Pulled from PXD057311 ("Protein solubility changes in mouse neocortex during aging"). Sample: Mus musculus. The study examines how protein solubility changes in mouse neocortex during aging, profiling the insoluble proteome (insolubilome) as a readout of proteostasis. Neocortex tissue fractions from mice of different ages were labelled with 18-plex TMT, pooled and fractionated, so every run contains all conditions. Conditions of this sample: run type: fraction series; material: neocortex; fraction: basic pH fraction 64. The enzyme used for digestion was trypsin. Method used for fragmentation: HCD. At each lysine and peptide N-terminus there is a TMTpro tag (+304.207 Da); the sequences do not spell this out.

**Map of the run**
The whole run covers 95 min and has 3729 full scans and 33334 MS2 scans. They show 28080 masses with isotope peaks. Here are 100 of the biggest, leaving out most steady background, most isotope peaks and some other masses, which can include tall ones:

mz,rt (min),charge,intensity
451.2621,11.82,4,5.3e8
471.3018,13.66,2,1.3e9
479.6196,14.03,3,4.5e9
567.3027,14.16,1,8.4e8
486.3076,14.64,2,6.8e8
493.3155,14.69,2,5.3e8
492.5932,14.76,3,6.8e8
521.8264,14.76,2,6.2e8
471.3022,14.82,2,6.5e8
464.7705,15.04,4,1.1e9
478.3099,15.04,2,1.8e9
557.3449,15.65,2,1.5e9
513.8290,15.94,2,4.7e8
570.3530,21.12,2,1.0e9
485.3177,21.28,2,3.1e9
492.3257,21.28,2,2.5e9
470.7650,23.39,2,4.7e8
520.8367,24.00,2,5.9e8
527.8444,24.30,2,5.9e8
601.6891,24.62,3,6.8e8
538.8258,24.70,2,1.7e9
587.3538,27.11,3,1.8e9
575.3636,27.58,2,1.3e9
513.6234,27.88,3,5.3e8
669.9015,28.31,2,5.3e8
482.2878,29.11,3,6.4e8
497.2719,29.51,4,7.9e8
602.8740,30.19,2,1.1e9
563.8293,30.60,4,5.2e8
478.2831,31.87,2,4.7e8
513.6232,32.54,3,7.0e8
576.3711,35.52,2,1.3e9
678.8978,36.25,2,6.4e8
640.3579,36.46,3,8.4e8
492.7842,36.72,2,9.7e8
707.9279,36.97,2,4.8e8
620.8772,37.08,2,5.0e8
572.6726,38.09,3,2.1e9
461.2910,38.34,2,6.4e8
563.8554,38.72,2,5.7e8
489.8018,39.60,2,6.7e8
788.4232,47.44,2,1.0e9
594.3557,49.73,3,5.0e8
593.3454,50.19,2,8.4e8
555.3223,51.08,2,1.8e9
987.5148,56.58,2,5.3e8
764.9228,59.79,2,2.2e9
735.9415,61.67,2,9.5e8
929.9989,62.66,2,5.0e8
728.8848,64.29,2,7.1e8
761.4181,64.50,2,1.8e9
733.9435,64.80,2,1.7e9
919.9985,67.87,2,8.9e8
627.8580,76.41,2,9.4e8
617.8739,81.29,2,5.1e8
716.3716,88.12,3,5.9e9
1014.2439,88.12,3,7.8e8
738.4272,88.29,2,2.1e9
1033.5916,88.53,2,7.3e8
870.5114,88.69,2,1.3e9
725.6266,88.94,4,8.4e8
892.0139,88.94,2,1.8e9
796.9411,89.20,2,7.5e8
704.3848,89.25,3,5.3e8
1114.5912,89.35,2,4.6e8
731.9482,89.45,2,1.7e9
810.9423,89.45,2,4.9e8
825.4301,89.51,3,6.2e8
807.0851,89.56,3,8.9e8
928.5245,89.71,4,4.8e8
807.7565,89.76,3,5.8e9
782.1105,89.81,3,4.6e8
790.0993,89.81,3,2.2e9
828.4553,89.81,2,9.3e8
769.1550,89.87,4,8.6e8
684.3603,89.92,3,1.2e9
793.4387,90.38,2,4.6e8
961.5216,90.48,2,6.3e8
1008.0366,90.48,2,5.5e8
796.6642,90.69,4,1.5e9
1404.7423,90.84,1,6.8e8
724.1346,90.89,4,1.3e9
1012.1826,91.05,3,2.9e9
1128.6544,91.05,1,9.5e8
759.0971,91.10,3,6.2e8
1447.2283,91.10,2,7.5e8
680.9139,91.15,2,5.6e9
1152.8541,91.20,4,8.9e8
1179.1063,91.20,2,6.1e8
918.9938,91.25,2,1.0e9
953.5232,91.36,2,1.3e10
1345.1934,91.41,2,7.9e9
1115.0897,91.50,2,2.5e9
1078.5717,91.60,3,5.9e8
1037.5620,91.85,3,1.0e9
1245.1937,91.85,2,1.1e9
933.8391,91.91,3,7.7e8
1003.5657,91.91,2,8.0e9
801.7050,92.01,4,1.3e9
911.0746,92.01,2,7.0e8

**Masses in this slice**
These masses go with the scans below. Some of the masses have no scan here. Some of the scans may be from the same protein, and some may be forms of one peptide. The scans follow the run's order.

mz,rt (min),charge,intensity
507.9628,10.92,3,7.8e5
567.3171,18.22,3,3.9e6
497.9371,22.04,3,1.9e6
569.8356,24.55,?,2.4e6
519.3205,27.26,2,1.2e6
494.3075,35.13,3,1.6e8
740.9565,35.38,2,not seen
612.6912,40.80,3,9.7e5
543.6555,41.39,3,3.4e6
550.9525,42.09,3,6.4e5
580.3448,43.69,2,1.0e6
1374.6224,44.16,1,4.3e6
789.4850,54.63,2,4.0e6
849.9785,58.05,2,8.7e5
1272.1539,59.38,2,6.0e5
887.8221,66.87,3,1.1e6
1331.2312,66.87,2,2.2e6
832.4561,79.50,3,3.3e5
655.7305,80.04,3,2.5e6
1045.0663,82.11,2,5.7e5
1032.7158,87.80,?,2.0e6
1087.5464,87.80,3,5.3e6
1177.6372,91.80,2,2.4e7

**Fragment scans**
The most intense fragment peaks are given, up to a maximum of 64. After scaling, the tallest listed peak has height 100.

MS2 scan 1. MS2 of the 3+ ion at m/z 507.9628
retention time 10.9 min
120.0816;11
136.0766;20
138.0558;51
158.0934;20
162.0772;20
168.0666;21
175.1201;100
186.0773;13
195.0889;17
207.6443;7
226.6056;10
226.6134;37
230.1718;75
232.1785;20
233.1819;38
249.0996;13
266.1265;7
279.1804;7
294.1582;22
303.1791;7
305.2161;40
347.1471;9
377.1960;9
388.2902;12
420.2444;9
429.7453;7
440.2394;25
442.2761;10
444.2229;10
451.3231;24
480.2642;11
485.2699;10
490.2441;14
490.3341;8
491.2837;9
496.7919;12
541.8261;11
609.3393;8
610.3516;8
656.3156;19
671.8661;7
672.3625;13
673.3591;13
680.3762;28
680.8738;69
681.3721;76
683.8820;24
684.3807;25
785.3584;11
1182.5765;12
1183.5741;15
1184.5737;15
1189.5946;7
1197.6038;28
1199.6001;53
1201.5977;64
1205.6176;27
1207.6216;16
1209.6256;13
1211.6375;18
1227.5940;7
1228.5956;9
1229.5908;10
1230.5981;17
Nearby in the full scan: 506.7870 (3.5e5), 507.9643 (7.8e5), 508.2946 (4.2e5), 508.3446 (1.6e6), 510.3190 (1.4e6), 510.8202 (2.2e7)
Peak assignments: [(158.0934, "y1-NH3"), (175.1201, "y1"), (303.1791, "y2"), (305.2161, "tag ion"), (440.2394, "y3"), (541.8261, "b4^2"), (610.3516, "b5^2"), (656.3156, "y5"), (785.3584, "y6")]
Call: KESEHQR
Match probability: 90%
Source protein: MICOS complex subunit Mic19 (Chchd3, Q9CRB9)

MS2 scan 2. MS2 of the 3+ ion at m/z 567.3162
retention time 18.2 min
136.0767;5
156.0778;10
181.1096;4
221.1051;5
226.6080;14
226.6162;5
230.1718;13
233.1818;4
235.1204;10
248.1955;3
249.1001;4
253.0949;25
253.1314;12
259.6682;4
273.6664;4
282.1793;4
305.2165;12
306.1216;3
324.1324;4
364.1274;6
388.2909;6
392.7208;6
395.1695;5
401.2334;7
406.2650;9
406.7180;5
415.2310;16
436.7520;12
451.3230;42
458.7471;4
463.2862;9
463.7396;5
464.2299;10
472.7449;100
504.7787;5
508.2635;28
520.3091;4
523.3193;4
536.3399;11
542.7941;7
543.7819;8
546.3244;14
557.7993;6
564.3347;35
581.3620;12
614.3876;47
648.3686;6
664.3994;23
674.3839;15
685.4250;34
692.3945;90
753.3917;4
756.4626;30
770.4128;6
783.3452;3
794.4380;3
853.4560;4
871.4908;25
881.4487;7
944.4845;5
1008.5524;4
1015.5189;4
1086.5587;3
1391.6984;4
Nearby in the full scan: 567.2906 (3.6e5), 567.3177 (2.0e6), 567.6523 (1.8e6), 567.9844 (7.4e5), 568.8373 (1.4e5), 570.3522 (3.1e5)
Peak assignments: [(136.0767, "immonium Y"), (253.0949, "internal HD"), (305.2165, "tag ion"), (324.1324, "internal HDA"), (395.1695, "internal HDAA"), (406.2650, "b1"), (406.7180, "b5-NH3^2"), (415.2310, "b5^2"), (451.3230, "y1"), (463.2862, "b2"), (463.7396, "b6-H2O^2"), (464.2299, "b6-NH3^2"), (472.7449, "b6^2"), (504.7787, "y6^2"), (508.2635, "b7^2"), (536.3399, "a3"), (543.7819, "b8^2"), (546.3244, "b3-H2O"), (564.3347, "b3"), (614.3876, "y2"), (664.3994, "a4"), (674.3839, "b4-H2O"), (685.4250, "y3"), (692.3945, "b4"), (756.4626, "y4"), (871.4908, "y5"), (944.4845, "b6"), (1008.5524, "y6"), (1015.5189, "b7"), (1086.5587, "b8")]
Call: TGTQHDAAYK
Match probability: 99%
Source protein: Unconventional myosin-IXa (Myo9a, Q8C170)

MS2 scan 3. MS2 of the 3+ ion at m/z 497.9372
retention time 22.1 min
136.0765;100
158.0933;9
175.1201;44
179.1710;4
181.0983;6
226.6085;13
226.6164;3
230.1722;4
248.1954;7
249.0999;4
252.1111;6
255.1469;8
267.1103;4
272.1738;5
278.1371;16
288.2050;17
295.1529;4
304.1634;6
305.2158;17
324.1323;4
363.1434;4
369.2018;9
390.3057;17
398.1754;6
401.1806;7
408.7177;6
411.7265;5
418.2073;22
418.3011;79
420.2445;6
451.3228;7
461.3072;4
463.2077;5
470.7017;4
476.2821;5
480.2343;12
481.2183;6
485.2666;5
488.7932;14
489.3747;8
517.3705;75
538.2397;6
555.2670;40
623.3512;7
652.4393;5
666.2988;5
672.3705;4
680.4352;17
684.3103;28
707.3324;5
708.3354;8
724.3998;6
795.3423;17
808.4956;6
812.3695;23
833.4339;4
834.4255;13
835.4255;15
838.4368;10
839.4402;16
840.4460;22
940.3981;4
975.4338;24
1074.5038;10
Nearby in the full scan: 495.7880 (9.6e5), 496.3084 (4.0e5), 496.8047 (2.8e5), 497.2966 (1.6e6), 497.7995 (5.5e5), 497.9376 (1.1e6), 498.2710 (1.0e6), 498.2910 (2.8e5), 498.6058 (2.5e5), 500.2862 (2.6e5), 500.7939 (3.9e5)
Peak assignments: [(136.0765, "immonium Y"), (158.0933, "y1-NH3"), (175.1201, "y1"), (249.0999, "internal EH-H2O"), (252.1111, "internal HN"), (267.1103, "internal EH"), (278.1371, "y4^2"), (304.1634, "y2"), (305.2158, "tag ion"), (390.3057, "a1"), (398.1754, "y6-NH3^2"), (401.1806, "y3-NH3"), (418.2073, "y3"), (418.3011, "b1"), (489.3747, "a2"), (517.3705, "b2"), (538.2397, "y4-NH3"), (555.2670, "y4"), (652.4393, "a3"), (666.2988, "y5-H2O"), (680.4352, "b3"), (684.3103, "y5"), (795.3423, "y6-NH3"), (808.4956, "b4"), (812.3695, "y6"), (975.4338, "y7"), (1074.5038, "y8")]
Call: LVYQEHNER
Match probability: 99%
Source protein: Unconventional myosin-IXa (Myo9a, Q8C170)

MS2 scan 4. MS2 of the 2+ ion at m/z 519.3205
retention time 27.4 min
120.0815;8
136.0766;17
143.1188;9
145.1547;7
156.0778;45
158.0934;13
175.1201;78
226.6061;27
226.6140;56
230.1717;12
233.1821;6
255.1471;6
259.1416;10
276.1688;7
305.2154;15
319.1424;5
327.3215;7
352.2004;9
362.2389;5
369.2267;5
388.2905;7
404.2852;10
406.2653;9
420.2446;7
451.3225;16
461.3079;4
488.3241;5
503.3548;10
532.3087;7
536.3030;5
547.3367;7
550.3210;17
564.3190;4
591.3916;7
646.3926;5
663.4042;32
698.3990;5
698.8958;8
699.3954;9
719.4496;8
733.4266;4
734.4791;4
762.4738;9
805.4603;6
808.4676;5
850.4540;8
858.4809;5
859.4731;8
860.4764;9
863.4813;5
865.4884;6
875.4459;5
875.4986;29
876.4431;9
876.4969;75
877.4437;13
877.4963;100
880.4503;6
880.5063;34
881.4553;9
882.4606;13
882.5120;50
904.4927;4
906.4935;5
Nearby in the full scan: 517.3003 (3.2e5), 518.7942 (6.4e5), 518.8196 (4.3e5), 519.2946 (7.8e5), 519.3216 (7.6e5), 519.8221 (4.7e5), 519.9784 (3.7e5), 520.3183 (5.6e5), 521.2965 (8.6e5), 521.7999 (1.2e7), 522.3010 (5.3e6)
Peak assignments: [(158.0934, "y1-NH3"), (175.1201, "y1"), (259.1416, "y2-NH3"), (276.1688, "y2"), (305.2154, "tag ion"), (488.3241, "y4"), (532.3087, "b3-H2O"), (550.3210, "b3"), (646.3926, "y6"), (663.4042, "b4"), (734.4791, "a5"), (762.4738, "b5")]
Call: SASLVTR
Match probability: 75%
Alternative assignments: something unlisted, 25%
Source protein: Serine/threonine-protein kinase TAO3 (Taok3, Q8BYC6), if the peptide is right

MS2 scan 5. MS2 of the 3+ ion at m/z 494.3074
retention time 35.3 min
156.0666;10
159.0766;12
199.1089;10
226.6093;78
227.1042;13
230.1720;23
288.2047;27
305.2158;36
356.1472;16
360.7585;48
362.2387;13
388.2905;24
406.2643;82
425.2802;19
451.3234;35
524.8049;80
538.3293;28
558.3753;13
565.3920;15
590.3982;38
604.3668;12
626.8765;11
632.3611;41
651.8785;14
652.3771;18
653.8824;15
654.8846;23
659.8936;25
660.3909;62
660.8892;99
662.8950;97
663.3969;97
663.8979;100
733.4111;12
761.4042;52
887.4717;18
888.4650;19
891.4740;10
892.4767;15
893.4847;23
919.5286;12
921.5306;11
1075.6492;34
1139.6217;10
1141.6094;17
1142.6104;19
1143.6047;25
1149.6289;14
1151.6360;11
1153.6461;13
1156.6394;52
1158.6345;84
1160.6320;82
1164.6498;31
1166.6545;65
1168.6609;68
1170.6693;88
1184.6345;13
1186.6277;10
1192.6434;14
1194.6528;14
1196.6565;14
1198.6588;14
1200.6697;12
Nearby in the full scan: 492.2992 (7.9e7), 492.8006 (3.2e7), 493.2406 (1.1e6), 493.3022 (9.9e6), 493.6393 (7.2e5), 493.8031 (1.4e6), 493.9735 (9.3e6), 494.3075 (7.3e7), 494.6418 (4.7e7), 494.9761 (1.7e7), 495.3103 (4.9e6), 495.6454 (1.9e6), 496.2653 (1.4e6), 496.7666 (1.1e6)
Peak assignments: [(305.2158, "tag ion"), (360.7585, "y3^2"), (406.2643, "b1"), (425.2802, "y4^2"), (451.3234, "y1"), (538.3293, "y6^2"), (590.3982, "y2-NH3"), (604.3668, "a3"), (632.3611, "b3"), (733.4111, "a4"), (761.4042, "b4"), (1075.6492, "y6")]
Call: TPEEIRK
Match probability: 45%
Alternative assignments: TPEELRK, 45%
Mass alone cannot separate the I and L versions.
Source protein: Helicase-like transcription factor (Hltf, Q6PCN7) (or a close relative)

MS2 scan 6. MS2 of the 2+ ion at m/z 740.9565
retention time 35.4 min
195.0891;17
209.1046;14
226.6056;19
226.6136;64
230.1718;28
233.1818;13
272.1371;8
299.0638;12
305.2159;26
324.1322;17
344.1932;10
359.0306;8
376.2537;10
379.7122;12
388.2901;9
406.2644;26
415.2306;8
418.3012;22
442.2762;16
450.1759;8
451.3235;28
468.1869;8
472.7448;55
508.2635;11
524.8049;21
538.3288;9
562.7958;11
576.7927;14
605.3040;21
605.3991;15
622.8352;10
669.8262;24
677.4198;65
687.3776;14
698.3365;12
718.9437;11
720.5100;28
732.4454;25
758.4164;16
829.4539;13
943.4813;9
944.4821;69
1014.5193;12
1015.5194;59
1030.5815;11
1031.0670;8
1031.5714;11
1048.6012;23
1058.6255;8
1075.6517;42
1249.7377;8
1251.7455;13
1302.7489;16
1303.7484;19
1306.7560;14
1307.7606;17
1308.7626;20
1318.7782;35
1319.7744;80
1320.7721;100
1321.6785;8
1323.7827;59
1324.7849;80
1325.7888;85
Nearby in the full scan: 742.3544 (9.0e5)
Peak assignments: [(305.2159, "tag ion"), (406.2644, "b1"), (451.3235, "y1"), (538.3288, "y6^2"), (720.5100, "y3"), (732.4454, "prec-NH3^2"), (1058.6255, "y6-NH3"), (1075.6517, "y6")]
Call: TPEEIRK
Match probability: 40%
Alternative assignments: TPEELRK, 40%; something unlisted, 20%
Mass alone cannot separate the I and L versions.
Source protein: Helicase-like transcription factor (Hltf, Q6PCN7) (or a close relative), if the peptide is right

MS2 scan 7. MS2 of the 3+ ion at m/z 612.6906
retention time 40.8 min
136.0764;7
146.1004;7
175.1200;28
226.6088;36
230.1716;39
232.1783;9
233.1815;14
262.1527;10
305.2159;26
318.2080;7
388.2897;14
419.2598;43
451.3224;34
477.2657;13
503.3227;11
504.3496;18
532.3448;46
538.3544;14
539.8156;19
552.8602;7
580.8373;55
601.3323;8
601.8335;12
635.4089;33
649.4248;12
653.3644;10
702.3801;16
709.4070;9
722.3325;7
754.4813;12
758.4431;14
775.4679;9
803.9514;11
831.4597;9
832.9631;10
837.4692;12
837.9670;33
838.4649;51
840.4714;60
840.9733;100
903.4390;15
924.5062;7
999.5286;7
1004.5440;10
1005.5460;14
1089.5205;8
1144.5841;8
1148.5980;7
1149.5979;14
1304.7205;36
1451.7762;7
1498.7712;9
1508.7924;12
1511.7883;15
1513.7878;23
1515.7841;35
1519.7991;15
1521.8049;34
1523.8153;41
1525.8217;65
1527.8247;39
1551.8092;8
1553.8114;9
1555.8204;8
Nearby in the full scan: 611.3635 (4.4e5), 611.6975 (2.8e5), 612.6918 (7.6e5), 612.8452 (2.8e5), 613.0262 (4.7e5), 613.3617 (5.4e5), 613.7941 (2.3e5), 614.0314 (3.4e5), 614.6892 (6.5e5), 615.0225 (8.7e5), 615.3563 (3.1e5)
Peak assignments: [(305.2159, "tag ion"), (318.2080, "y3^2"), (419.2598, "b1"), (451.3224, "y1"), (504.3496, "a2"), (532.3448, "b2"), (538.3544, "y2"), (539.8156, "y7^2"), (601.3323, "b8^2"), (635.4089, "y3"), (709.4070, "y10^2"), (758.4431, "b4"), (1304.7205, "y9")]
Call: NLPEGTERPSK
Match probability: 99%
Source protein: Caskin-2 (Caskin2, Q8VHK1)

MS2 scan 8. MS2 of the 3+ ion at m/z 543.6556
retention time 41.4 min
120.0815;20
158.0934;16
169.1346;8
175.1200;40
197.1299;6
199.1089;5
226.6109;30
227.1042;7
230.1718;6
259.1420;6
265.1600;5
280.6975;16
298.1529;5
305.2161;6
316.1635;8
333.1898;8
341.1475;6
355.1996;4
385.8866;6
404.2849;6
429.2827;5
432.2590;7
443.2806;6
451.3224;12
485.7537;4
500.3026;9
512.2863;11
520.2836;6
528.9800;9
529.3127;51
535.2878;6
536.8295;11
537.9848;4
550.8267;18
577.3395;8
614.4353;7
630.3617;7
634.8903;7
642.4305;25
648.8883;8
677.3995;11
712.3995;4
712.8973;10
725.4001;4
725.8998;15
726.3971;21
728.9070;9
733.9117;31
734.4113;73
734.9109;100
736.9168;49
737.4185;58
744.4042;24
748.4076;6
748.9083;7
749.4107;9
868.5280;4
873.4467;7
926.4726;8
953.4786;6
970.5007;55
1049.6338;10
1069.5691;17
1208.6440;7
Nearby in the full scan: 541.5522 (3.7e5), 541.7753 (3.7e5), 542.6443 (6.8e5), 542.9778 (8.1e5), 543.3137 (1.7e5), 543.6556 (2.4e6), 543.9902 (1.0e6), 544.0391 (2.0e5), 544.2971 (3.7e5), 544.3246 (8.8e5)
Peak assignments: [(158.0934, "y1-NH3"), (169.1346, "internal VP-CO"), (175.1200, "y1"), (197.1299, "internal VP"), (199.1089, "internal TP"), (227.1042, "internal PE"), (259.1420, "y2-NH3"), (265.1600, "y5^2"), (280.6975, "b2^2"), (305.2161, "tag ion"), (316.1635, "y3-NH3"), (333.1898, "y3"), (341.1475, "internal PEN"), (355.1996, "internal TPVG"), (404.2849, "b1"), (432.2590, "y4"), (443.2806, "b5^2"), (485.7537, "y9^2"), (500.3026, "b6^2"), (512.2863, "y5-NH3"), (529.3127, "y5"), (535.2878, "y10^2"), (537.9848, "prec-NH3^3"), (550.8267, "b7^2"), (630.3617, "y6"), (642.4305, "b3-NH3"), (648.8883, "b9^2"), (677.3995, "b10^2"), (726.3971, "y7-H2O"), (744.4042, "y7"), (868.5280, "b5-NH3"), (873.4467, "y8"), (953.4786, "y9-NH3"), (970.5007, "y9"), (1069.5691, "y10"), (1208.6440, "y11-NH3")]
Call: VRVPENTPVGTR
Match probability: 99%
Source protein: MKIAA0327 splice variant 1 (Pcdhga2, Q8CHE5)

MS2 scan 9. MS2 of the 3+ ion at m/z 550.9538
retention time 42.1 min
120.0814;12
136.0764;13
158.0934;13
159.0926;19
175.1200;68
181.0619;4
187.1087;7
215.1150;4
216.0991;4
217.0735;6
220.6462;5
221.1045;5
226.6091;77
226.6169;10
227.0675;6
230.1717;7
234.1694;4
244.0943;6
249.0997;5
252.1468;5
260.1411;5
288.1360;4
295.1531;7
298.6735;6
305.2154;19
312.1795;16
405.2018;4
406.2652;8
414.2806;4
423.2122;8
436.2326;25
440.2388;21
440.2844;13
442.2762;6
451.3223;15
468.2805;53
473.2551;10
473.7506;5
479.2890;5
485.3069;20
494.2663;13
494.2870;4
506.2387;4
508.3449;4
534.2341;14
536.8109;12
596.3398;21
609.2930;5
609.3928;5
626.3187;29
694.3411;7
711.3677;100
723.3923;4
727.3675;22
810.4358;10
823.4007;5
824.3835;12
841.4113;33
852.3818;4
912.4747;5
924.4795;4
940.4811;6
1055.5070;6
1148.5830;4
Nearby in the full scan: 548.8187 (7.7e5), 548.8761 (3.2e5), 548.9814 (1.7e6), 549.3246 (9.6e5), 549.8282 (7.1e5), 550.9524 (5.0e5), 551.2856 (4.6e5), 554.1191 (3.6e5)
Peak assignments: [(136.0764, "immonium Y"), (158.0934, "y1-NH3"), (159.0926, "immonium W"), (175.1200, "y1"), (216.0991, "internal NT"), (244.0943, "internal QD"), (260.1411, "internal TW-CO"), (288.1360, "internal TW"), (295.1531, "y2-NH3"), (305.2154, "tag ion"), (312.1795, "y2"), (423.2122, "y3-NH3"), (440.2388, "y3"), (440.2844, "a1"), (468.2805, "b1"), (596.3398, "b2"), (609.2930, "y4-NH3"), (626.3187, "y4"), (694.3411, "b3-NH3"), (711.3677, "b3"), (727.3675, "y5"), (810.4358, "b4"), (823.4007, "y6-H2O"), (824.3835, "y6-NH3"), (841.4113, "y6"), (924.4795, "b5"), (940.4811, "y7"), (1055.5070, "y8")]
Call: YQDVNTWQHR
Match probability: 99%
Source protein: Protein O-mannose kinase (Pomk, Q3TUA9)

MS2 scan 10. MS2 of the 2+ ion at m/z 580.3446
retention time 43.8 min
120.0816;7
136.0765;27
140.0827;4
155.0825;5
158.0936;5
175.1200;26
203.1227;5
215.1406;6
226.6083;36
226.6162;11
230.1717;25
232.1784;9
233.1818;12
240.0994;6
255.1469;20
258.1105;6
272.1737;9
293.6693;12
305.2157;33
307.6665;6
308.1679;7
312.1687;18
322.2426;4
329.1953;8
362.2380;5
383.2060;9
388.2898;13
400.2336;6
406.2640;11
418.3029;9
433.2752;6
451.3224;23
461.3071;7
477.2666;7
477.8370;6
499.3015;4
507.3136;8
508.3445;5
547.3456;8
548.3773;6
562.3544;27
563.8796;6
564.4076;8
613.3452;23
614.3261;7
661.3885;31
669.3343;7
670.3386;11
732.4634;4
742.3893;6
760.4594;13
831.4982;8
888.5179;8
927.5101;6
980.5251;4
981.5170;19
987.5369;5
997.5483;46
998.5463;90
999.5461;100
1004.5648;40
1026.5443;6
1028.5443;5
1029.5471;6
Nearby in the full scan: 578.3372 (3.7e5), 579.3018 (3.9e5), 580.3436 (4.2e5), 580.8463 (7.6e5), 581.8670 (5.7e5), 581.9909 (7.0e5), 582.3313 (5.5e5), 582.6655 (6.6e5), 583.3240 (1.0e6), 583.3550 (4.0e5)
Peak assignments: [(158.0936, "y1-NH3"), (175.1200, "y1"), (255.1469, "y2-NH3"), (272.1737, "y2"), (305.2157, "tag ion"), (312.1687, "y3-NH3"), (329.1953, "y3"), (383.2060, "y4-NH3"), (400.2336, "y4"), (418.3029, "b1"), (499.3015, "y5"), (547.3456, "b2"), (613.3452, "y6"), (661.3885, "b3"), (732.4634, "a4"), (742.3893, "y7"), (760.4594, "b4"), (831.4982, "b5"), (888.5179, "b6")]
Call: LENVAGPR
Match probability: 99%
Source protein: Bromo adjacent homology domain-containing 1 protein (Bahd1, Q497V6)

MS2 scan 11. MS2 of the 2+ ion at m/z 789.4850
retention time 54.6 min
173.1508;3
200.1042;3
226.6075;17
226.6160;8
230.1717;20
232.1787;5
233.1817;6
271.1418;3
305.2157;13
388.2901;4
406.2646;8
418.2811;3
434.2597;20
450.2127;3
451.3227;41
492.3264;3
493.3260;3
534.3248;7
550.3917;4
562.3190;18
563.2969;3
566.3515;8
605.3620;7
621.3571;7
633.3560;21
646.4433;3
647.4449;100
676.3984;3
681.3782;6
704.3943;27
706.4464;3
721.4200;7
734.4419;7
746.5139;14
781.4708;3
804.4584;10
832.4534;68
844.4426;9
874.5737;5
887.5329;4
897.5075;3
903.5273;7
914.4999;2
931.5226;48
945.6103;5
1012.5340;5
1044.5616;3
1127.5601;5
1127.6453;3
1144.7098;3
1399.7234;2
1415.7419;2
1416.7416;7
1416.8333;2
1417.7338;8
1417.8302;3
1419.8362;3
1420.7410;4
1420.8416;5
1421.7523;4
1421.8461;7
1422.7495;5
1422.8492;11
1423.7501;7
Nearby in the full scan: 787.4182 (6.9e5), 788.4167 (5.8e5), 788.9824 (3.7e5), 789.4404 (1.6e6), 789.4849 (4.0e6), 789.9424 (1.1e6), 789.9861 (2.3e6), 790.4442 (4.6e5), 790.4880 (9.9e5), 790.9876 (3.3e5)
Peak assignments: [(200.1042, "internal QA"), (271.1418, "internal QAA"), (305.2157, "tag ion"), (406.2646, "a1"), (434.2597, "b1"), (451.3227, "y1"), (534.3248, "a2"), (550.3917, "y2"), (562.3190, "b2"), (605.3620, "a3"), (633.3560, "b3"), (647.4449, "y3"), (676.3984, "a4"), (704.3943, "b4"), (746.5139, "y4"), (804.4584, "a5"), (832.4534, "b5"), (874.5737, "y5"), (903.5273, "a6"), (914.4999, "b6-NH3"), (931.5226, "b6"), (945.6103, "y6"), (1127.6453, "b8"), (1144.7098, "y8")]
Call: EQAAQVPVK
Match probability: 99%
Source protein: Protein PRRC2B (Prrc2b, Q7TPM1)
Likely interfering peptide: TQSIYDDK, charge 2, m/z 789.44; its peaks: y2 566.3515, b3 621.3571, y3 681.3782, b4 734.4419, y4 844.4426, b5 897.5075, b6 1012.5340, y6 1044.5616, b7 1127.5601

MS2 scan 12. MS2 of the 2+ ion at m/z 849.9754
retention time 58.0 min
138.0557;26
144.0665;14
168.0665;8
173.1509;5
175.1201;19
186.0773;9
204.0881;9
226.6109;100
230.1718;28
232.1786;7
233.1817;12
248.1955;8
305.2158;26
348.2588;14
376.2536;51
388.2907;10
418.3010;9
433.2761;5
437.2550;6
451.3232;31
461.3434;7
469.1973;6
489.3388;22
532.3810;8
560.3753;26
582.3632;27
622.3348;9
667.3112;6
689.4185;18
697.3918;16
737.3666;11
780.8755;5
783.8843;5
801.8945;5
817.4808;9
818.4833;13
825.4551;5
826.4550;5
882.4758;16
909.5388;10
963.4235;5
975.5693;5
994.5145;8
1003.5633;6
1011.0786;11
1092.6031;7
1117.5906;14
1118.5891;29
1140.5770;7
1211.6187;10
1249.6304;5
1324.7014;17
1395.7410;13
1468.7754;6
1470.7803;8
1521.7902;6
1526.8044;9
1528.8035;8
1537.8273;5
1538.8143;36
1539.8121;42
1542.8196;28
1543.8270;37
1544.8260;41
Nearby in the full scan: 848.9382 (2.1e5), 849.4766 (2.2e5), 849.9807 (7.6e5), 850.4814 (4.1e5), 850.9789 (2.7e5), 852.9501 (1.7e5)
Peak assignments: [(305.2158, "tag ion"), (348.2588, "a1"), (376.2536, "b1"), (451.3232, "y1"), (461.3434, "a2"), (489.3388, "b2"), (532.3810, "a3"), (560.3753, "b3"), (582.3632, "y2"), (689.4185, "b4"), (697.3918, "y3"), (817.4808, "b5"), (825.4551, "y4"), (882.4758, "y5"), (1117.5906, "b8")]
Call: ALAEQGQDMK
Match probability: 99%
Source protein: Janus kinase and microtubule-interacting protein 3 (Jakmip3, Q5DTN8)

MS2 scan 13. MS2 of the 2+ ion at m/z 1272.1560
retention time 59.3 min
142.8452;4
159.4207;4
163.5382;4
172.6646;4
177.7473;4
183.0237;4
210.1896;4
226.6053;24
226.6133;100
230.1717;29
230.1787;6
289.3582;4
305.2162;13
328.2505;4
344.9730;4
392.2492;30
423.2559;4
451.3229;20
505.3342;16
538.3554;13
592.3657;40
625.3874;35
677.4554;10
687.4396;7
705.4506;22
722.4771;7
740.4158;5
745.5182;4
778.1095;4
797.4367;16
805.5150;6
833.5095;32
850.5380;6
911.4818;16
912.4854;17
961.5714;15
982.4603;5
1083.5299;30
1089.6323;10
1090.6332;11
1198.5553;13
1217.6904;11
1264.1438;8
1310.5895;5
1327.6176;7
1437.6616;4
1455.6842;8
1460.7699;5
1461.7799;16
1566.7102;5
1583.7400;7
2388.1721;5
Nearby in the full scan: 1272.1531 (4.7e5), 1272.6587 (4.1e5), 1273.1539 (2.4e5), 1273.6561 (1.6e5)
Peak assignments: [(305.2162, "tag ion"), (392.2492, "b1"), (451.3229, "y1"), (505.3342, "b2"), (538.3554, "y2"), (592.3657, "b3"), (625.3874, "y3"), (677.4554, "a4"), (687.4396, "b4-H2O"), (705.4506, "b4"), (740.4158, "y4"), (797.4367, "y5"), (805.5150, "a5"), (833.5095, "b5"), (911.4818, "y6"), (912.4854, "y6 13C"), (961.5714, "b6"), (1083.5299, "y8"), (1089.6323, "b7"), (1090.6332, "b7 13C"), (1198.5553, "y9"), (1217.6904, "b8"), (1437.6616, "y11-NH3"), (1460.7699, "b10")]
Call: SLSLQQQQQDGDNGDSSK
Match probability: 99%
Source protein: Ubiquitin carboxyl-terminal hydrolase 47 (Usp47, Q8BY87)

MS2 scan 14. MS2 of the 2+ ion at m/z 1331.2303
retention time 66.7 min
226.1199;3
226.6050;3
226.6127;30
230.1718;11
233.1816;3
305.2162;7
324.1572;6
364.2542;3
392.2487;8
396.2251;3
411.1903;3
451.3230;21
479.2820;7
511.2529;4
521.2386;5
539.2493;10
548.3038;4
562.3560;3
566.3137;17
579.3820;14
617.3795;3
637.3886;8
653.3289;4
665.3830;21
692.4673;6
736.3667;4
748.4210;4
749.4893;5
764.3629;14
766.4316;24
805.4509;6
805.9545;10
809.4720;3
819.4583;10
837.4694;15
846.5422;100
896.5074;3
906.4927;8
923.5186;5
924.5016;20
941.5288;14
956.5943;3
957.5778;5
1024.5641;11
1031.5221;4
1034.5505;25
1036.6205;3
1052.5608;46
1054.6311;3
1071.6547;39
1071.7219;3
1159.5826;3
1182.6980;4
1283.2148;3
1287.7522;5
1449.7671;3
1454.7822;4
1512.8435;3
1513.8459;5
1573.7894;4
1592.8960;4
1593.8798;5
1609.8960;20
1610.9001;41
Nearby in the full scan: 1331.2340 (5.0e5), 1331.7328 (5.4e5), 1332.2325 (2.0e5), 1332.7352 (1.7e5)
Peak assignments: [(226.1199, "internal QP"), (305.2162, "tag ion"), (324.1572, "internal PPE"), (364.2542, "a1"), (392.2487, "b1"), (396.2251, "internal QPGL"), (411.1903, "internal PPES"), (451.3230, "y1"), (479.2820, "b2"), (539.2493, "internal PPESQ"), (548.3038, "b3-H2O"), (562.3560, "y2-NH3"), (566.3137, "b3"), (579.3820, "y2"), (637.3886, "a4"), (665.3830, "b4"), (692.4673, "y3"), (748.4210, "b5-H2O"), (749.4893, "y4"), (766.4316, "b5"), (805.4509, "y12^2"), (805.9545, "y12^2 13C"), (809.4720, "a6"), (819.4583, "b6-H2O"), (837.4694, "b6"), (846.5422, "y5"), (896.5074, "a7"), (906.4927, "b7-H2O"), (924.5016, "b7"), (957.5778, "y6-NH3"), (1024.5641, "a8"), (1034.5505, "b8-H2O"), (1052.5608, "b8"), (1054.6311, "y7-NH3"), (1071.6547, "y7"), (1182.6980, "y8-NH3"), (1512.8435, "y11"), (1513.8459, "y11 13C"), (1573.7894, "b13-NH3"), (1609.8960, "y12")]
Call: SSSVTASQPPESQPQPGLQK
Match probability: 99%
Source protein: Protein PRRC2B (Prrc2b, Q7TPM1)

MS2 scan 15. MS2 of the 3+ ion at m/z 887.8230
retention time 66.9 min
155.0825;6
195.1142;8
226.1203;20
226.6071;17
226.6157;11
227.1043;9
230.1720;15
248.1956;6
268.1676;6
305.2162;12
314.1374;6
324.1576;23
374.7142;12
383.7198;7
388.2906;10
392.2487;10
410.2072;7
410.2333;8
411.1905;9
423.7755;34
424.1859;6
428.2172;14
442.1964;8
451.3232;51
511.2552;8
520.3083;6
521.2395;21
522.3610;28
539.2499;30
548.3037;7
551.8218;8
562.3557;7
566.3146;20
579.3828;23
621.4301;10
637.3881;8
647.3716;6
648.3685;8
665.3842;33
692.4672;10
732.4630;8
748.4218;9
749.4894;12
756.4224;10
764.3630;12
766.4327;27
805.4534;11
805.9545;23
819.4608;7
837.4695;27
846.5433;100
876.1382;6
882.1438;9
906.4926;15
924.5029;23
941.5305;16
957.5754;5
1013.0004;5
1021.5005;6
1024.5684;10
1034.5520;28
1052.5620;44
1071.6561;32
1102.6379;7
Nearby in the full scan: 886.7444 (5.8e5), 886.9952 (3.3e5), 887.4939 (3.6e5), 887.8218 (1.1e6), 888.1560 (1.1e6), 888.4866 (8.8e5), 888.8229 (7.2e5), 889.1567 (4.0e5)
The same neutral mass as scan 14, in a different charge state and at about the same time. Recurring here: that scan's b8, y1, y2, y3, y4, y5, y7 and y12^2.
Peak assignments: [(155.0825, "internal PG"), (195.1142, "internal PP"), (226.1203, "internal QP"), (227.1043, "internal PE"), (268.1676, "internal PGL"), (305.2162, "tag ion"), (314.1374, "internal PES"), (324.1576, "internal PPE"), (392.2487, "b1"), (410.2072, "internal SQPP"), (411.1905, "internal PPES"), (423.7755, "y5^2"), (442.1964, "internal PESQ"), (451.3232, "y1"), (539.2499, "internal PPESQ"), (548.3037, "b3-H2O"), (562.3557, "y2-NH3"), (566.3146, "b3"), (579.3828, "y2"), (637.3881, "a4"), (647.3716, "b4-H2O"), (665.3842, "b4"), (692.4672, "y3"), (732.4630, "y4-NH3"), (748.4218, "b5-H2O"), (749.4894, "y4"), (766.4327, "b5"), (805.4534, "y12^2"), (819.4608, "b6-H2O"), (837.4695, "b6"), (846.5433, "y5"), (882.1438, "prec-NH3^3"), (906.4926, "b7-H2O"), (924.5029, "b7"), (957.5754, "y6-NH3"), (1024.5684, "a8"), (1034.5520, "b8-H2O"), (1052.5620, "b8"), (1071.6561, "y7")]
Call: SSSVTASQPPESQPQPGLQK
Match probability: 99%
Source protein: Protein PRRC2B (Prrc2b, Q7TPM1)

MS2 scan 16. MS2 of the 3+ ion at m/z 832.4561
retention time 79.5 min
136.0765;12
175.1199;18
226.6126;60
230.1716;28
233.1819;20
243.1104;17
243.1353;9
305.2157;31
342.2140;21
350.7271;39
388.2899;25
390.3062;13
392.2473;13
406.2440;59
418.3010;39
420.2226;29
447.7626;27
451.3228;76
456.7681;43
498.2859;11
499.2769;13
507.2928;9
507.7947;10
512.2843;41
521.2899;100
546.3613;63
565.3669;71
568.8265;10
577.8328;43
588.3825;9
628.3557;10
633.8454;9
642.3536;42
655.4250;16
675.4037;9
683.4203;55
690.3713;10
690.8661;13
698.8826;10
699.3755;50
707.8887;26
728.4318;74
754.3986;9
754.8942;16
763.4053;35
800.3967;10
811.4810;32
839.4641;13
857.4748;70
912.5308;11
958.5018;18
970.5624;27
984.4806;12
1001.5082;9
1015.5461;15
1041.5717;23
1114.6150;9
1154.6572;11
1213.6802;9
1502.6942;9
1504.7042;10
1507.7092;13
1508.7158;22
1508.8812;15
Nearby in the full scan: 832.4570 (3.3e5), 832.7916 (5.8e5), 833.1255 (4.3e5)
Peak assignments: [(136.0765, "immonium Y"), (243.1104, "internal NQ"), (243.1353, "internal EL"), (305.2157, "tag ion"), (342.2140, "b3^2"), (390.3062, "a1"), (406.2440, "b4^2"), (418.3010, "b1"), (447.7626, "b5-H2O^2"), (451.3228, "y1"), (456.7681, "b5^2"), (512.2843, "b6-H2O^2"), (521.2899, "b6^2"), (546.3613, "b2"), (565.3669, "y2"), (568.8265, "b7-H2O^2"), (577.8328, "b7^2"), (633.8454, "b8-NH3^2"), (642.3536, "b8^2"), (655.4250, "a3"), (683.4203, "b3"), (690.3713, "b9-H2O^2"), (690.8661, "b9-NH3^2"), (699.3755, "b9^2"), (728.4318, "y3"), (754.3986, "b10-H2O^2"), (754.8942, "b10-NH3^2"), (763.4053, "b10^2"), (811.4810, "b4"), (839.4641, "y4-H2O"), (857.4748, "y4"), (912.5308, "b5"), (970.5624, "y5"), (1041.5717, "b6"), (1154.6572, "b7")]
Call: LQHQTELENQLEYNK
Match probability: 99%
Source protein: Serine/threonine-protein kinase TAO3 (Taok3, Q8BYC6)

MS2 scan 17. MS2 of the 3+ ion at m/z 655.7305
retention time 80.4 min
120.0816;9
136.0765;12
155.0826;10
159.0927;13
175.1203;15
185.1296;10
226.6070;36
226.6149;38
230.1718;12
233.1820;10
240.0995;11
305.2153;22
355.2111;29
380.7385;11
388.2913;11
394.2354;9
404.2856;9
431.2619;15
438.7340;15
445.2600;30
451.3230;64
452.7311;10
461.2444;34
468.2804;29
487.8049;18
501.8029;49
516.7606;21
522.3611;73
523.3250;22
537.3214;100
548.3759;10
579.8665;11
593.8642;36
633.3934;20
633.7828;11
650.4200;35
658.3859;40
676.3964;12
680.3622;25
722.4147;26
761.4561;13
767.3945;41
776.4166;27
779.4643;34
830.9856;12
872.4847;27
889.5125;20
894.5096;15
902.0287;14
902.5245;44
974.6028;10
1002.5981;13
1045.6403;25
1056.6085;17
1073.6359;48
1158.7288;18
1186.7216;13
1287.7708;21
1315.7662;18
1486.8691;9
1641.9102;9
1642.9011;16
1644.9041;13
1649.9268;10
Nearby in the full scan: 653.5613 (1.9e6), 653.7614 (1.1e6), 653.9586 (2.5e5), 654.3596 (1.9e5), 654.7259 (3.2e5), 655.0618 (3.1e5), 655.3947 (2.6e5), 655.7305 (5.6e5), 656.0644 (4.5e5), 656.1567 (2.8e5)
Peak assignments: [(185.1296, "internal LA"), (305.2153, "tag ion"), (380.7385, "b4^2"), (445.2600, "b5^2"), (451.3230, "y1"), (501.8029, "b6^2"), (522.3611, "y2"), (537.3214, "b7^2"), (593.8642, "b8^2"), (633.3934, "y3-NH3"), (650.4200, "y3"), (658.3859, "b9^2"), (722.4147, "b10^2"), (761.4561, "y4-H2O"), (779.4643, "y4"), (872.4847, "b5-NH3"), (889.5125, "b5"), (974.6028, "a6"), (1002.5981, "b6"), (1045.6403, "a7"), (1056.6085, "b7-NH3"), (1073.6359, "b7"), (1158.7288, "a8"), (1186.7216, "b8"), (1287.7708, "a9"), (1315.7662, "b9")]
Call: RVAEELALEQAK
Match probability: 99%
Source protein: MICOS complex subunit Mic19 (Chchd3, Q9CRB9)

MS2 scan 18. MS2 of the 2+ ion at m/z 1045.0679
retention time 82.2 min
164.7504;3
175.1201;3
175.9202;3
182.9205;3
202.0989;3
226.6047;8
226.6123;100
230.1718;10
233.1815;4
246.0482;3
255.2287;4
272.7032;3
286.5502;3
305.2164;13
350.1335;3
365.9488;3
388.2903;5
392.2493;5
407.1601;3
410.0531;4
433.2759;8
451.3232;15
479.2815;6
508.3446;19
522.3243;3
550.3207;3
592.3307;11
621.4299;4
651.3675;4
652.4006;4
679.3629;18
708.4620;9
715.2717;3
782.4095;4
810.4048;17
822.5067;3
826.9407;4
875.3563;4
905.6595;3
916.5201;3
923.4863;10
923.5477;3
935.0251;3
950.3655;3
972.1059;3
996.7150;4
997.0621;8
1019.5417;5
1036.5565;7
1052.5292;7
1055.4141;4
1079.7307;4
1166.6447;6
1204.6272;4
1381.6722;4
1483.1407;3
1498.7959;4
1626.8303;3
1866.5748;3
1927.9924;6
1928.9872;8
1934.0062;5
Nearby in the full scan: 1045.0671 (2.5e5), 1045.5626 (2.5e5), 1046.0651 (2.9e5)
Peak assignments: [(305.2164, "tag ion"), (392.2493, "b1"), (451.3232, "y1"), (479.2815, "b2"), (508.3446, "y2"), (522.3243, "a3"), (550.3207, "b3"), (621.4299, "y3"), (651.3675, "a4"), (679.3629, "b4"), (708.4620, "y4"), (782.4095, "a5"), (810.4048, "b5"), (822.5067, "y5"), (923.4863, "b6"), (923.5477, "y6"), (1036.5565, "prec-NH3^2"), (1052.5292, "b7"), (1166.6447, "y8"), (1381.6722, "b10")]
Call: SSAEMIENTNSLGK
Match probability: 99%
Source protein: Zinc finger MYM-type protein 4 (Zmym4, A2A791)

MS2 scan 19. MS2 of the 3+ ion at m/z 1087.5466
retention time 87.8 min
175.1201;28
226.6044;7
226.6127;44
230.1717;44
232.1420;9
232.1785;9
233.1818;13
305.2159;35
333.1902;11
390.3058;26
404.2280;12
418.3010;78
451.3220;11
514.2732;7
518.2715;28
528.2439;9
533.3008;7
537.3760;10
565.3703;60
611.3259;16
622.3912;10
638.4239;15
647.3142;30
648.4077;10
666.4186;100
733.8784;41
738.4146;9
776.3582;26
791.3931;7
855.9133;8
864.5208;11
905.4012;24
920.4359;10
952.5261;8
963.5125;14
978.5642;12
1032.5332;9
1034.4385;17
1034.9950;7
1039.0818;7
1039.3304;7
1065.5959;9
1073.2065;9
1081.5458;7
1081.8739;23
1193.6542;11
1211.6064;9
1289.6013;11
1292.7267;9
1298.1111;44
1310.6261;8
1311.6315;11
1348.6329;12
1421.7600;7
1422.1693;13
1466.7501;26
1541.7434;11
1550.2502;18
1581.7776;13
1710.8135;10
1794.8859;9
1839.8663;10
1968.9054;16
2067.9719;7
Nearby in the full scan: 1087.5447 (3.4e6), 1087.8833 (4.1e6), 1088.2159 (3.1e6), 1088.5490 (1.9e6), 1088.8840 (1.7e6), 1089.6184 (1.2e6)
Peak assignments: [(175.1201, "y1"), (232.1420, "y2"), (305.2159, "tag ion"), (333.1902, "y3"), (390.3058, "a1"), (404.2280, "y4"), (418.3010, "b1"), (518.2715, "y5"), (528.2439, "internal PTNSQ"), (537.3760, "a2"), (565.3703, "b2"), (638.4239, "a3"), (647.3142, "y6"), (648.4077, "b3-H2O"), (666.4186, "b3"), (733.8784, "y10^2"), (776.3582, "y7"), (791.3931, "y11^2"), (855.9133, "y12^2"), (864.5208, "b5"), (905.4012, "y8"), (920.4359, "y13^2"), (978.5642, "b6"), (1034.4385, "y9"), (1065.5959, "b7"), (1081.5458, "prec-H2O^3"), (1081.8739, "prec-NH3^3"), (1193.6542, "b8"), (1289.6013, "y20-NH3^2"), (1292.7267, "b9"), (1298.1111, "y20^2"), (1348.6329, "y21^2"), (1421.7600, "b10"), (1422.1693, "y22^2"), (1466.7501, "y10"), (1581.7776, "y11"), (1710.8135, "y12"), (1794.8859, "b13"), (1839.8663, "y13"), (1968.9054, "y14"), (2067.9719, "y15")]
Call: LFTPTNSQVEEEDKEEEENATGR
Match probability: 99%
Source protein: Rab11 family-interacting protein 5 (Rab11fip5, Q6ZQ33)

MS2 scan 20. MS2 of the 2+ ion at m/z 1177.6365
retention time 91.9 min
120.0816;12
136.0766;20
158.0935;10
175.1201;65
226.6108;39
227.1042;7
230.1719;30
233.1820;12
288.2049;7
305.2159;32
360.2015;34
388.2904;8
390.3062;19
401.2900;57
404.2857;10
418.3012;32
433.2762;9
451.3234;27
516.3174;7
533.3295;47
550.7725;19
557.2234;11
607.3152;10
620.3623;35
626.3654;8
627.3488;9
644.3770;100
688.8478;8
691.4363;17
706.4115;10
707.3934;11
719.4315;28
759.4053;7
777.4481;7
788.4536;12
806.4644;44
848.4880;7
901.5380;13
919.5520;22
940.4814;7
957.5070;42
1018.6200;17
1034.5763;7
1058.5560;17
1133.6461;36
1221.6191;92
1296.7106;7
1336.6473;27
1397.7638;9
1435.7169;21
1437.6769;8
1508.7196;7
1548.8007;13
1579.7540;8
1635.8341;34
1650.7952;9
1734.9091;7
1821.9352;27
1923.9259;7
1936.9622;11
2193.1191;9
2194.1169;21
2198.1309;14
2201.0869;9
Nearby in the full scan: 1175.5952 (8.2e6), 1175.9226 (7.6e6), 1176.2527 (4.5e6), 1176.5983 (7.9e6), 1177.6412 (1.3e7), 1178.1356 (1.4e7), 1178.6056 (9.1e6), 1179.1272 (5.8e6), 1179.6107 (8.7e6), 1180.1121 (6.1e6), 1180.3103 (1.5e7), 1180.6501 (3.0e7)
Peak assignments: [(136.0766, "immonium Y"), (158.0935, "y1-NH3"), (175.1201, "y1"), (288.2049, "y2"), (305.2159, "tag ion"), (390.3062, "a1"), (401.2900, "y3"), (418.3012, "b1"), (516.3174, "y4"), (533.3295, "b2"), (557.2234, "internal PTDQD"), (620.3623, "b3"), (626.3654, "y5-H2O"), (627.3488, "y5-NH3"), (644.3770, "y5"), (691.4363, "a4"), (719.4315, "b4"), (759.4053, "y6"), (788.4536, "b5-H2O"), (806.4644, "b5"), (901.5380, "b6-H2O"), (919.5520, "b6"), (940.4814, "y8-NH3"), (957.5070, "y8"), (1018.6200, "b7"), (1058.5560, "y9"), (1133.6461, "b8"), (1221.6191, "y10"), (1296.7106, "b9"), (1336.6473, "y11"), (1397.7638, "b10"), (1435.7169, "y12"), (1548.8007, "y13"), (1635.8341, "y14"), (1734.9091, "y15"), (1821.9352, "y16"), (1936.9622, "y17")]
Call: IDSVSLVDYTPTDQDLLR
Match probability: 99%
Source protein: Guanine nucleotide-binding protein G(olf) subunit alpha (Gnal, Q8CGK7)
Likely interfering peptide: QTTAAAAATFSEQVGGGSGGAGR, charge 2, m/z 1178.60; its peaks: y4 360.2015, b4 706.4115, b5 777.4481, b6 848.4880, y16 1437.6769, y17 1508.7196, y18 1579.7540, y19 1650.7952, y22 1923.9259

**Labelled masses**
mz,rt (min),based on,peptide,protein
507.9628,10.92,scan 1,KESEHQR,Chchd3
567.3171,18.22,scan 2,TGTQHDAAYK,Myo9a
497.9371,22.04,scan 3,LVYQEHNER,Myo9a
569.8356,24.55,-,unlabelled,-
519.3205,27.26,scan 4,SASLVTR (uncertain),"Taok3, if the peptide is right"
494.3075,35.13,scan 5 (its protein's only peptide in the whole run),TPEEIRK (I or L uncertain),Hltf (or a close relative) (rests on one peptide)
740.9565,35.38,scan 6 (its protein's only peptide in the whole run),TPEEIRK (only a guess),"Hltf (or a close relative), if the peptide is right (rests on one peptide)"
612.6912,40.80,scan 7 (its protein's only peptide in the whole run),NLPEGTERPSK,Caskin2 (rests on one peptide)
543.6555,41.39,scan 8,VRVPENTPVGTR,Pcdhga2
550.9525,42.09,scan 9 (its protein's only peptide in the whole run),YQDVNTWQHR,Pomk (rests on one peptide)
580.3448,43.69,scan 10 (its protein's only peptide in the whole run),LENVAGPR,Bahd1 (rests on one peptide)
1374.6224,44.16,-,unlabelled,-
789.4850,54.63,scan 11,EQAAQVPVK,Prrc2b
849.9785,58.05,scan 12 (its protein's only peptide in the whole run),ALAEQGQDMK,Jakmip3 (rests on one peptide)
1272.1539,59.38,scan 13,SLSLQQQQQDGDNGDSSK,Usp47
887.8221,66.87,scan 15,SSSVTASQPPESQPQPGLQK,Prrc2b
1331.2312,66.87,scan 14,SSSVTASQPPESQPQPGLQK,Prrc2b
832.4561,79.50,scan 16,LQHQTELENQLEYNK,Taok3
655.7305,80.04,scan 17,RVAEELALEQAK,Chchd3
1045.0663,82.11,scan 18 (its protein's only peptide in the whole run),SSAEMIENTNSLGK,Zmym4 (rests on one peptide)
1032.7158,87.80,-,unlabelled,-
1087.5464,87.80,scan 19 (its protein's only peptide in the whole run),LFTPTNSQVEEEDKEEEENATGR,Rab11fip5 (rests on one peptide)
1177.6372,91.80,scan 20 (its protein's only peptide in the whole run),IDSVSLVDYTPTDQDLLR,Gnal (rests on one peptide)

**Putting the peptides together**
- Scans 1 and 17: 2 peptides of MICOS complex subunit Mic19 (Chchd3, Q9CRB9). These scans cover residues 65-83 of its 227 residues.
- Scans 2 and 3: 2 peptides of Unconventional myosin-IXa (Myo9a, Q8C170). These scans cover residues 325-333 and 1636-1645 of its 2542 residues.
- Scans 11, 14 and 15: 2 peptides of Protein PRRC2B (Prrc2b, Q7TPM1). These scans cover residues 98-117 and 899-907 of its 1486 residues.